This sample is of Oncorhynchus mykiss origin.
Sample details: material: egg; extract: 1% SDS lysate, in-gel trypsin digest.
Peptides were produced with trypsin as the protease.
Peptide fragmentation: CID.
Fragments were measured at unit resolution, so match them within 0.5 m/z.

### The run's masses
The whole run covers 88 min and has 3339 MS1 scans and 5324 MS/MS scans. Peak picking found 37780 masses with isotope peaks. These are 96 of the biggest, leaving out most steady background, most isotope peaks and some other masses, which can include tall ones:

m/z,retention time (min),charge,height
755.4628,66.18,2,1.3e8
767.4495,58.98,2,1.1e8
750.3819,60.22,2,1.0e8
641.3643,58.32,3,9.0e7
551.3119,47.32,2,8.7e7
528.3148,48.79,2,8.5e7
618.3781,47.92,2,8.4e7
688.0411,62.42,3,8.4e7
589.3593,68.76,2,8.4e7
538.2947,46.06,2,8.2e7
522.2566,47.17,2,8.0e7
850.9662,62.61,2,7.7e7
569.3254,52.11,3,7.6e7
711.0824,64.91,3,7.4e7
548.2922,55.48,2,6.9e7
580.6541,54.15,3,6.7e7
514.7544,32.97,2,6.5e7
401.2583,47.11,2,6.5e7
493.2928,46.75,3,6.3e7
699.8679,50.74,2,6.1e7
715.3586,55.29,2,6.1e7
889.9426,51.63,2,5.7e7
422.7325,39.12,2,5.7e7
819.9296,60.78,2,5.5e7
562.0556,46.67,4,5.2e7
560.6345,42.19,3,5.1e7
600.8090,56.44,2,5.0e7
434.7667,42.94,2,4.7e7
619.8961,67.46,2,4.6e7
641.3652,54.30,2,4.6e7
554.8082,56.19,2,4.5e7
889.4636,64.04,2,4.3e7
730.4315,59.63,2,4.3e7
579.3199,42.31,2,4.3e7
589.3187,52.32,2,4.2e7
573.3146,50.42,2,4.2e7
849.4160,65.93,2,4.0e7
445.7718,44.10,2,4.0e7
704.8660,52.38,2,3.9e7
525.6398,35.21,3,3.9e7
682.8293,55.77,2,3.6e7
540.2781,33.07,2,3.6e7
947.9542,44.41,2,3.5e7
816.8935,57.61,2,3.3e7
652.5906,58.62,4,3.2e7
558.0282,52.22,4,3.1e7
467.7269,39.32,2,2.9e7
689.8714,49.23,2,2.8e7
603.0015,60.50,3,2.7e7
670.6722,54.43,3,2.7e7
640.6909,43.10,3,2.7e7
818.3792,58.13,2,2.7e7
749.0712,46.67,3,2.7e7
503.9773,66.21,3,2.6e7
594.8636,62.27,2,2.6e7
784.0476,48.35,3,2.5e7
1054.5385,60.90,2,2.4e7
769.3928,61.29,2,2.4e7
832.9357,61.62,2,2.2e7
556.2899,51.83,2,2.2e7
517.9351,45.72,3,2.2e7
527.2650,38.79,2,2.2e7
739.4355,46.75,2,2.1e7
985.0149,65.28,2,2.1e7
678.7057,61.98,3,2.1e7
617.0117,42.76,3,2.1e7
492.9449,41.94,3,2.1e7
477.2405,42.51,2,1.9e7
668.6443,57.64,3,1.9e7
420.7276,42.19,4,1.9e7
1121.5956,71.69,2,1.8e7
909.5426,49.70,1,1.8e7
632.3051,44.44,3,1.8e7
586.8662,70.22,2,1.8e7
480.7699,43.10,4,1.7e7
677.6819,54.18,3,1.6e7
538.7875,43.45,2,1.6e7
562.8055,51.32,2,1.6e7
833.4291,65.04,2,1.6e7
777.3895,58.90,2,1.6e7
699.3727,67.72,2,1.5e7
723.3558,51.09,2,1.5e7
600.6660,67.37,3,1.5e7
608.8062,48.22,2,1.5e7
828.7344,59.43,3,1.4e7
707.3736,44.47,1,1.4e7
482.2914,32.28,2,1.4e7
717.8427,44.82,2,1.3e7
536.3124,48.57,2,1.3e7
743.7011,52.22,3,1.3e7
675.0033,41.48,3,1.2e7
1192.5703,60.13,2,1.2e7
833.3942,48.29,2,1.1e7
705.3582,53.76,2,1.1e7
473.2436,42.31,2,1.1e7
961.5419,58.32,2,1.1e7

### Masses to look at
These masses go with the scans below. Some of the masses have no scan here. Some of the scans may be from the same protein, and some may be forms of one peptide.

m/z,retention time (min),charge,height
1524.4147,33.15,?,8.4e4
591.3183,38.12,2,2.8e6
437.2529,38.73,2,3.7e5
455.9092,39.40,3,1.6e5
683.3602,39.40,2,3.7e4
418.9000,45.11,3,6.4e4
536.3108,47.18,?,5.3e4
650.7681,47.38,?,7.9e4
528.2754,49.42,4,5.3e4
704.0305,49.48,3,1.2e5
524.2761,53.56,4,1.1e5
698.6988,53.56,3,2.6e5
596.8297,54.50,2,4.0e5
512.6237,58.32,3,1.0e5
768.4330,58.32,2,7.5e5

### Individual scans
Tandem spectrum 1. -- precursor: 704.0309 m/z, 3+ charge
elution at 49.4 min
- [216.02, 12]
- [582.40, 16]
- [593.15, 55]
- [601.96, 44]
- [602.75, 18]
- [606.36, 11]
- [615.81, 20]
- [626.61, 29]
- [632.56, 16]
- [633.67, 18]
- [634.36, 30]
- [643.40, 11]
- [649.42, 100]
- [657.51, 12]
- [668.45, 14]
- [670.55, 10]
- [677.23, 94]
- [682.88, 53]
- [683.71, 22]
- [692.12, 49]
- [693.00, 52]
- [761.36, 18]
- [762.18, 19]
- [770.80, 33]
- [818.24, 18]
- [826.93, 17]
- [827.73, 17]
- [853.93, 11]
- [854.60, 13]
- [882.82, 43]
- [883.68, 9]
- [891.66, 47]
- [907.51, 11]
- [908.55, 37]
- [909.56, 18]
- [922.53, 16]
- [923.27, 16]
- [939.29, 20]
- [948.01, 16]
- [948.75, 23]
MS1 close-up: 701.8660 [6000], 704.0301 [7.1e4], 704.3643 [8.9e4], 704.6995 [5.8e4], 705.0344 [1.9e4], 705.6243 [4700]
Assignment: TNIELHAEVRPSIVM[Oxidation]HTF 0.85
Source protein: Vitellogenin (vtg1, Q92093)
Interpreted peaks: 601.96 [y10^2] | 770.80 [y13^2] | 826.93 [y14^2] | 891.66 [y15^2] | 948.01 [y16^2] | 632.56 [y16^3] | 670.55 [y17^3] | 216.02 [b2] | 908.55 [b8] | 582.40 [b10^2] | 853.93 [b15^2] | 922.53 [b16^2] | 649.42 [b17^3] | 657.51 [y11-H2O^2] | 761.36 [b7-H2O or y13-H2O^2] | 909.56 [b8 isotope]

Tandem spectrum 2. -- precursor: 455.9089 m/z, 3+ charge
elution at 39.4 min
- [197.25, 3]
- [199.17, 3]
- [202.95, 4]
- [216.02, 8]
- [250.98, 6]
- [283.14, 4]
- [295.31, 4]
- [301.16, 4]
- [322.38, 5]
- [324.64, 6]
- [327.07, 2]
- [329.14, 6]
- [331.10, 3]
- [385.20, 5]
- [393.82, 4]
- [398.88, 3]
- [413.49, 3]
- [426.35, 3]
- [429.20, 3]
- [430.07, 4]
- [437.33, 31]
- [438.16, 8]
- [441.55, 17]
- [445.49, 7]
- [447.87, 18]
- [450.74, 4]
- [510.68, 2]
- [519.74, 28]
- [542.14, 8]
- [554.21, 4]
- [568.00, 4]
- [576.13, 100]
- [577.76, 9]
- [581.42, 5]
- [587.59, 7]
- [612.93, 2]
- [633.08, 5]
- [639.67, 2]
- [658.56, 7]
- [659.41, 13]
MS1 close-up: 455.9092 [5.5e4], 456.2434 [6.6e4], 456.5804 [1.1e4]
Compared with scan 1, the neutral mass is about 744.37 Da lighter. Shared peaks include that scan's b2. Moved by the same mass, divided by the ion's charge: scan 1's y15^2 to 519.74 (y9^2 here), y16^2 to 576.13 (y10^2 here).
Assignment: TNIELHAEVRPS 0.98
Source protein: Vitellogenin (vtg1, Q92093)
Interpreted peaks: 202.95 [y2] | 519.74 [y9^2] | 576.13 [y10^2] | 216.02 [b2] | 329.14 [b3] | 301.16 [a3]

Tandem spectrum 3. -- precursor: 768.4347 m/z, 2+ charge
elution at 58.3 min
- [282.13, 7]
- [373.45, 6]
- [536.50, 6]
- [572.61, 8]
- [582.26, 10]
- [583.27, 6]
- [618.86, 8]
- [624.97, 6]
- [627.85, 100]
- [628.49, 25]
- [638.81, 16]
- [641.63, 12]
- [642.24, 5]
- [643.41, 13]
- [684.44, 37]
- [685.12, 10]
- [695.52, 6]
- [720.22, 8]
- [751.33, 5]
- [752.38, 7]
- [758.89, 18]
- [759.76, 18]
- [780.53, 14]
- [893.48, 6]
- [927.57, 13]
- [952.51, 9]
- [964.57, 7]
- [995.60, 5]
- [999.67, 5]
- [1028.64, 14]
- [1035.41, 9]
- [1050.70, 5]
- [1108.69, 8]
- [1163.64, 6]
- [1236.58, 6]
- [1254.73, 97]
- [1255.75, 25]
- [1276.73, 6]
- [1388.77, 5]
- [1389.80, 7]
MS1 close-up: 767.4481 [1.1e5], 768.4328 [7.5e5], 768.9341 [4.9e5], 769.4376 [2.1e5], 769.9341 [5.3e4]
Assignment: PALPETFHAAQLLK 0.99
Source protein: Vitellogenin (vtg1, Q92093)
Interpreted peaks: 373.45 [y3] | 572.61 [y5] | 643.41 [y6] | 780.53 [y7] | 927.57 [y8] | 1028.64 [y9] | 1254.73 [y11] | 627.85 [y11^2] | 684.44 [y12^2] | 720.22 [y13^2] | 282.13 [b3] | 893.48 [b8] | 964.57 [b9] | 1163.64 [b11] | 582.26 [b11^2] | 1276.73 [b12] | 638.81 [b12^2] | 1389.80 [b13] | 695.52 [b13^2] | 1236.58 [y11-H2O] | 618.86 [y11-H2O^2] | 1255.75 [y11 isotope]

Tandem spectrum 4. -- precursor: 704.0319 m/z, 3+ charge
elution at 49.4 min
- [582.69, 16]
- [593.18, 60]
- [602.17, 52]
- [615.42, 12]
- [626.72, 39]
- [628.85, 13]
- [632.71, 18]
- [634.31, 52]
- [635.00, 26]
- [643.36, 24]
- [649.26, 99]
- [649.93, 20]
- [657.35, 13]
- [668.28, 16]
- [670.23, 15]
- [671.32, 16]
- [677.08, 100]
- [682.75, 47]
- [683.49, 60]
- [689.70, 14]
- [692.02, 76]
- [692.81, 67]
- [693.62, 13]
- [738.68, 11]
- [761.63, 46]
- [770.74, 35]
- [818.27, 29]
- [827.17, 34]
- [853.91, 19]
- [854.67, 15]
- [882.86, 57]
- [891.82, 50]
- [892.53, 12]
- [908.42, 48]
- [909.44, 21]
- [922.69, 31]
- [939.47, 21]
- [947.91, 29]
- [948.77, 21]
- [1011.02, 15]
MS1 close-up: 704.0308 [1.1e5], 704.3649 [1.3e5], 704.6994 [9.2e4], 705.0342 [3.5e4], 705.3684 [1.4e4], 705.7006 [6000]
Assignment: TNIELHAEVRPSIVM[Oxidation]HTF 0.30 or TNIELH[Oxidation]AEVRPSIVMHTF 0.05
The site of the modification is ambiguous.
Source protein: Vitellogenin (vtg1, Q92093), if the peptide is right
Interpreted peaks (first sequence): 602.17 [y10^2] | 770.74 [y13^2] | 827.17 [y14^2] | 891.82 [y15^2] | 947.91 [y16^2] | 908.42 [b8] | 582.69 [b10^2] | 853.91 [b15^2] | 922.69 [b16^2] | 649.26 [b17^3] | 909.44 [b8 isotope]

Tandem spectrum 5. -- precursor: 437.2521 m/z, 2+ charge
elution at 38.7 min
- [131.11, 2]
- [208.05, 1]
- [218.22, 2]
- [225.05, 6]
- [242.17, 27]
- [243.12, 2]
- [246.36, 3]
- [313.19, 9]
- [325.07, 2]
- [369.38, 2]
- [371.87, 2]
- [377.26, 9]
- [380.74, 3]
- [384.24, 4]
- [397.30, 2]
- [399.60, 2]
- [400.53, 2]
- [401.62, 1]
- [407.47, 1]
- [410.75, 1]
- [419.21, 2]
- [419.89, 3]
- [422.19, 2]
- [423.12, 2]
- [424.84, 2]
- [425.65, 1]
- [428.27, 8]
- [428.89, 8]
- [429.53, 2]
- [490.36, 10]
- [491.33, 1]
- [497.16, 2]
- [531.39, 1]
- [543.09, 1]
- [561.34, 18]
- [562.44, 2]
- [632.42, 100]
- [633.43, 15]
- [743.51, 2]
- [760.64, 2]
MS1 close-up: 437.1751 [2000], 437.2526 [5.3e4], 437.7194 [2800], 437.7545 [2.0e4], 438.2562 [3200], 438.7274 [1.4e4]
Assignment: IQAAIMAR 0.99
Source protein: Vitellogenin (vtg1, Q92093)
Interpreted peaks: 377.26 [y3] | 490.36 [y4] | 561.34 [y5] | 632.42 [y6] | 380.74 [y7^2] | 242.17 [b2] | 313.19 [b3] | 384.24 [b4] | 743.51 [y7-NH3] | 225.05 [b2-NH3] | 428.27 [p-H2O^2] | 491.33 [y4 isotope] | 562.44 [y5 isotope] | 633.43 [y6 isotope]

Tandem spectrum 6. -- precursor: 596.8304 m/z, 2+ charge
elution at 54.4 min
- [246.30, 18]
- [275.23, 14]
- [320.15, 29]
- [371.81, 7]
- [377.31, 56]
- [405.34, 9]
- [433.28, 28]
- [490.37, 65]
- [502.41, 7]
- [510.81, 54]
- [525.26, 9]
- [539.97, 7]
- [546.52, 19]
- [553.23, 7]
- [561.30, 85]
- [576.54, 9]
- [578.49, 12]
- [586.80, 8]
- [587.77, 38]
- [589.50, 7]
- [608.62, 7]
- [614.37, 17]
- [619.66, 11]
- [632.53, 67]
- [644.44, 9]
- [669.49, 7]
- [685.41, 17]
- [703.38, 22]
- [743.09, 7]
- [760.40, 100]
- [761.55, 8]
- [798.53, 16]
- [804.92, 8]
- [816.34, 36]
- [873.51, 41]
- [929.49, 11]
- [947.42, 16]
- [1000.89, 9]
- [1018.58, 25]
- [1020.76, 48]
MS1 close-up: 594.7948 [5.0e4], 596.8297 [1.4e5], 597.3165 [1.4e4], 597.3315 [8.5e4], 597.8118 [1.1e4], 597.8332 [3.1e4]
Compared with scan 5, this peptide measures about 319.16 Da heavier. Recurring here: scan 5's y3, y4, y5 and y6. Moved by the same mass: scan 5's b4 to 703.38 (b7 here).
Assignment: TAFIQAAIMAR 0.99
Source protein: Vitellogenin (vtg1, Q92093)
Interpreted peaks: 246.30 [y2] | 377.31 [y3] | 490.37 [y4] | 561.30 [y5] | 632.53 [y6] | 760.40 [y7] | 873.51 [y8] | 1020.76 [y9] | 510.81 [y9^2] | 546.52 [y10^2] | 320.15 [b3] | 433.28 [b4] | 703.38 [b7] | 816.34 [b8] | 947.42 [b9] | 1018.58 [b10] | 614.37 [b6-H2O] | 685.41 [b7-H2O] | 798.53 [b8-H2O] | 929.49 [b9-H2O] | 405.34 [a4] | 587.77 [p-H2O^2] | 761.55 [y7 isotope]

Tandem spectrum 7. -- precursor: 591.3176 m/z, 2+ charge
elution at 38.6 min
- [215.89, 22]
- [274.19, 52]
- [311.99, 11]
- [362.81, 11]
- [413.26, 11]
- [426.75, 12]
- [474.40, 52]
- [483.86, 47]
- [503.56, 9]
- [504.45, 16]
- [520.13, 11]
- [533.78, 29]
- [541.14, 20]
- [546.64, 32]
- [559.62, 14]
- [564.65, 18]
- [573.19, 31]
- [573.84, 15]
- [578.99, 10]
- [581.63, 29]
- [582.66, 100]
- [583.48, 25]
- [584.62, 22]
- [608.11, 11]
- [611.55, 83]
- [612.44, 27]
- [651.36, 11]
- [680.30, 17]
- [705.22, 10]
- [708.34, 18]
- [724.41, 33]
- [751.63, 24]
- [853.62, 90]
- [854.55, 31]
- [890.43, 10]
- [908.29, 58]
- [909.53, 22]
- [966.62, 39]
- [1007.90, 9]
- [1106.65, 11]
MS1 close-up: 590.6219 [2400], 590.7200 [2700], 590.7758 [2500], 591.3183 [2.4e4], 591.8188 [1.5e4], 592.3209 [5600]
Compared with scan 1, this peptide measures about 928.45 Da lighter. The peaks in common include scan 1's b2 and b8. Shifted by that mass, divided by the ion's charge: scan 1's y14^2 to 362.81 (y6^2 here), y16^2 to 483.86 (y8^2 here).
Assignment: TNIELHAEVR 0.99
Source protein: Vitellogenin (vtg1, Q92093)
Interpreted peaks: 274.19 [y2] | 474.40 [y4] | 611.55 [y5] | 724.41 [y6] | 362.81 [y6^2] | 853.62 [y7] | 966.62 [y8] | 483.86 [y8^2] | 541.14 [y9^2] | 215.89 [b2] | 708.34 [b6] | 908.29 [b8] | 504.45 [b9^2] | 311.99 [b3-NH3] | 890.43 [b8-H2O] | 582.66 [p-H2O^2] | 612.44 [y5 isotope] | 854.55 [y7 isotope]

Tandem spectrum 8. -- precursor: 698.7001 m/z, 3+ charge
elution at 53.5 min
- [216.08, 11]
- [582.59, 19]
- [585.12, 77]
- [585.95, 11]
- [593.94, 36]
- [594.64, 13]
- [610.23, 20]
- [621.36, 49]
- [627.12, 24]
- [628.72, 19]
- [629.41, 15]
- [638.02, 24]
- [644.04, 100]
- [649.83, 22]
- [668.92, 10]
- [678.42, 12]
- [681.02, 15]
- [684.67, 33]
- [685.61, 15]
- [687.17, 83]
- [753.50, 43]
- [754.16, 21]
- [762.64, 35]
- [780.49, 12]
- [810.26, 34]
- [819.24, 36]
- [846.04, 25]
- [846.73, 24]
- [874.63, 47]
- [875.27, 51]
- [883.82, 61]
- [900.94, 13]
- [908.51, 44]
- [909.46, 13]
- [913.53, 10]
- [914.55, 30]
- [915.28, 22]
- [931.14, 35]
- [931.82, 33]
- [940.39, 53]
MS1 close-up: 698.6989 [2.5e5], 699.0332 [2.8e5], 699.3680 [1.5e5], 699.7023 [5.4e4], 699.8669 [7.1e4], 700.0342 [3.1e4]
Compared with scan 1, the neutral mass is about 15.99 Da lighter. Shared peaks include that scan's b2, b8 and b10^2. Moved by the same mass, divided by the ion's charge: scan 1's b15^2 to 846.04, b16^2 to 914.55, b17^3 to 644.04, y10^2 to 593.94, y13^2 to 762.64.
Assignment: TNIELHAEVRPSIVMHTF 0.99
Source protein: Vitellogenin (vtg1, Q92093)
Interpreted peaks: 593.94 [y10^2] | 762.64 [y13^2] | 819.24 [y14^2] | 883.82 [y15^2] | 940.39 [y16^2] | 627.12 [y16^3] | 216.08 [b2] | 908.51 [b8] | 582.59 [b10^2] | 780.49 [b14^2] | 846.04 [b15^2] | 914.55 [b16^2] | 610.23 [b16^3] | 644.04 [b17^3] | 913.53 [y8-H2O] | 909.46 [b8 isotope]

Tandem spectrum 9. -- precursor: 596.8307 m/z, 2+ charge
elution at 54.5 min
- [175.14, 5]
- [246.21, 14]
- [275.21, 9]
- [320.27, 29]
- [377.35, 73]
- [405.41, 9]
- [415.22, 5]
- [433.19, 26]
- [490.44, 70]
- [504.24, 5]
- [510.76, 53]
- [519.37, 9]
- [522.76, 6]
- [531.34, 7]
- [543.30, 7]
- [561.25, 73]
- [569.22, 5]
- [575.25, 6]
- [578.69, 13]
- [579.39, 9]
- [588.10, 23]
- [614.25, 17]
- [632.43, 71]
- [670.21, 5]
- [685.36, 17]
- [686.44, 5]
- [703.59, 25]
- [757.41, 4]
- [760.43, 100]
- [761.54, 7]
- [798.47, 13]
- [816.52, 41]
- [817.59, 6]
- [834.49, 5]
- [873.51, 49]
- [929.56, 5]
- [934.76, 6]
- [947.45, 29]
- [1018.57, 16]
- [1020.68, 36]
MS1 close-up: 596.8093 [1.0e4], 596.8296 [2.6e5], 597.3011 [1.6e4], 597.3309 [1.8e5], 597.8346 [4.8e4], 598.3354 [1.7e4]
Same precursor as scan 6 and at about the same time. The peaks in common include that scan's y3, y4, y5, y6, y7, y8, y9 and y9^2.
Assignment: TAFIQAAIMAR 0.99
Source protein: Vitellogenin (vtg1, Q92093)
Interpreted peaks: 175.14 [y1] | 246.21 [y2] | 377.35 [y3] | 490.44 [y4] | 561.25 [y5] | 632.43 [y6] | 760.43 [y7] | 873.51 [y8] | 1020.68 [y9] | 510.76 [y9^2] | 320.27 [b3] | 433.19 [b4] | 703.59 [b7] | 816.52 [b8] | 947.45 [b9] | 1018.57 [b10] | 415.22 [b4-H2O] | 685.36 [b7-H2O] | 798.47 [b8-H2O] | 929.56 [b9-H2O] | 405.41 [a4] | 588.10 [p-H2O^2] | 761.54 [y7 isotope] | 817.59 [b8 isotope]

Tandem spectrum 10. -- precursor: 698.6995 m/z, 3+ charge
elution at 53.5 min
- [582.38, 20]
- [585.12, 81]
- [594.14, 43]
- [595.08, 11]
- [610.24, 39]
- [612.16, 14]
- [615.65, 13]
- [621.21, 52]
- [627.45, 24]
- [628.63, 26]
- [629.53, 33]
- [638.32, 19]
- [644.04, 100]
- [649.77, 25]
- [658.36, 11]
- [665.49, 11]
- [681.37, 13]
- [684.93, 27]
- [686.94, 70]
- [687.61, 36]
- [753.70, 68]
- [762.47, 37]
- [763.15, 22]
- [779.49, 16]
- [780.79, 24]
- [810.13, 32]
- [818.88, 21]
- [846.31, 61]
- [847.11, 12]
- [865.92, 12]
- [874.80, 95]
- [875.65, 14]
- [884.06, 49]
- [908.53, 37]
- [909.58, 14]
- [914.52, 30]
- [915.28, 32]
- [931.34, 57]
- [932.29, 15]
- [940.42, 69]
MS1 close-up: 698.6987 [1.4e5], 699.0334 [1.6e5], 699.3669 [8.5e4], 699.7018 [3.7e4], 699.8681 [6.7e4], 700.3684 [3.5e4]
The same precursor as scan 8 and at about the same time. Shared peaks include that scan's b10^2, b14^2, b15^2, b16^2, y10^2, y13^2, y14^2 and y16^2.
Assignment: TNIELHAEVRPSIVMHTF 0.99
Source protein: Vitellogenin (vtg1, Q92093)
Interpreted peaks: 931.34 [y8] | 594.14 [y10^2] | 658.36 [y11^2] | 762.47 [y13^2] | 818.88 [y14^2] | 940.42 [y16^2] | 779.49 [b7] | 908.53 [b8] | 582.38 [b10^2] | 780.79 [b14^2] | 846.31 [b15^2] | 914.52 [b16^2] | 909.58 [b8 isotope] | 932.29 [y8 isotope]

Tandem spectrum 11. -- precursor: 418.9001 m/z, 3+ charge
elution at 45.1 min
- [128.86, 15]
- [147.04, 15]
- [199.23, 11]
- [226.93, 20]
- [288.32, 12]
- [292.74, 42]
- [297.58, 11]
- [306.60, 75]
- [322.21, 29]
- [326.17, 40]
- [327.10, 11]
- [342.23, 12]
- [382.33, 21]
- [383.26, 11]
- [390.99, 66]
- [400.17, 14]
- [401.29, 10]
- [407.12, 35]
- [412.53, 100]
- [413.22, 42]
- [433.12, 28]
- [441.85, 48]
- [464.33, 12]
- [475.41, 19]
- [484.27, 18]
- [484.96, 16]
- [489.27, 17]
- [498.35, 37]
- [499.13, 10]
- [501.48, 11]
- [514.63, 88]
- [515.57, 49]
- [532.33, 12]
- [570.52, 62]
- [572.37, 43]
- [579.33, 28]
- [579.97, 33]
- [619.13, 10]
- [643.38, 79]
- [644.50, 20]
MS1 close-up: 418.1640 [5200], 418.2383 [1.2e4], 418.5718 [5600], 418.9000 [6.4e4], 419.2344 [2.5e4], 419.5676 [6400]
Compared with scan 3, this peptide measures about 281.18 Da lighter. The peaks in common include scan 3's y5 and y6. Moved by the same mass, divided by the ion's charge: that scan's b11^2 to 441.85 (b8^2 here), b12^2 to 498.35 (b9^2 here), y13^2 to 579.33 (y10^2 here).
Assignment: PETFHAAQLLK 0.99
Source protein: Vitellogenin (vtg1, Q92093)
Interpreted peaks: 147.04 [y1] | 501.48 [y4] | 572.37 [y5] | 643.38 [y6] | 322.21 [y6^2] | 390.99 [y7^2] | 464.33 [y8^2] | 514.63 [y9^2] | 579.33 [y10^2] | 226.93 [b2] | 306.60 [b5^2] | 342.23 [b6^2] | 441.85 [b8^2] | 498.35 [b9^2] | 484.27 [y4-NH3] | 297.58 [b5-H2O^2] | 489.27 [b9-H2O^2] | 413.22 [p-H2O^3] | 644.50 [y6 isotope]

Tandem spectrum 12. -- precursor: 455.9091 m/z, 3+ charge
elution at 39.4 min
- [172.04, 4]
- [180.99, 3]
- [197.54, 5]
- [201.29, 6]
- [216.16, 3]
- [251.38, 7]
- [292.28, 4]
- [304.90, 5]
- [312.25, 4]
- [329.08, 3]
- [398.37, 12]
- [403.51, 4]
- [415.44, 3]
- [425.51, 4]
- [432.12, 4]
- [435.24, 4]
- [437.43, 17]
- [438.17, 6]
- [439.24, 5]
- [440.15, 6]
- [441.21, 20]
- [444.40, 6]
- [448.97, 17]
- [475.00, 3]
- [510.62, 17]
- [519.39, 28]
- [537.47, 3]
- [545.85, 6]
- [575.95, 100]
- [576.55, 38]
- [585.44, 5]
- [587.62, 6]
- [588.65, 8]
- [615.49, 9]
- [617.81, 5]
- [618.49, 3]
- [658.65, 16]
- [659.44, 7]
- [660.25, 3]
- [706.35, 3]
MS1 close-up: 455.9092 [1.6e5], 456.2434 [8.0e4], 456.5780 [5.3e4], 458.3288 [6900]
The same precursor as scan 2 and at about the same time. Shared peaks include that scan's b2, b3, y9^2 and y10^2.
Assignment: TNIELHAEVRPS 0.70
Source protein: Vitellogenin (vtg1, Q92093), if the peptide is right
Interpreted peaks: 398.37 [y7^2] | 519.39 [y9^2] | 575.95 [y10^2] | 216.16 [b2] | 329.08 [b3] | 441.21 [b4-NH3 or y4-NH3] | 510.62 [y9-H2O^2 or y9-NH3^2]

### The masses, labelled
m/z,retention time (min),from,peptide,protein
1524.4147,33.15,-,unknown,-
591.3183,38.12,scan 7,TNIELHAEVR,vtg1
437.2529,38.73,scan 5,IQAAIMAR,vtg1
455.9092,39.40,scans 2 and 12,TNIELHAEVRPS,vtg1
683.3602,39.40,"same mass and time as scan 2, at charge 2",TNIELHAEVRPS,vtg1
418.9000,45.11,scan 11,PETFHAAQLLK,vtg1
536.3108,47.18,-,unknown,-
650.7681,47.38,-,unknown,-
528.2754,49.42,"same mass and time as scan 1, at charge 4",TNIELHAEVRPSIVM[Oxidation]HTF,vtg1
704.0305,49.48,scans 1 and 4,TNIELHAEVRPSIVM[Oxidation]HTF,vtg1
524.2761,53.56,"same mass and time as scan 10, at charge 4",TNIELHAEVRPSIVMHTF,vtg1
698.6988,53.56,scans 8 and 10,TNIELHAEVRPSIVMHTF,vtg1
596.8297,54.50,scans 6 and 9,TAFIQAAIMAR,vtg1
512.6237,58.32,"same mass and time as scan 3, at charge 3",PALPETFHAAQLLK,vtg1
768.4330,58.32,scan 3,PALPETFHAAQLLK,vtg1

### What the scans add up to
- Scans 1, 2, 3, 5, 6, 7, 8, 9, 10 and 11: 7 peptides of Vitellogenin (vtg1, Q92093). These scans cover residues 822-853 and 860-870 of its 1659 residues. Scans 4 and 12 may belong here too.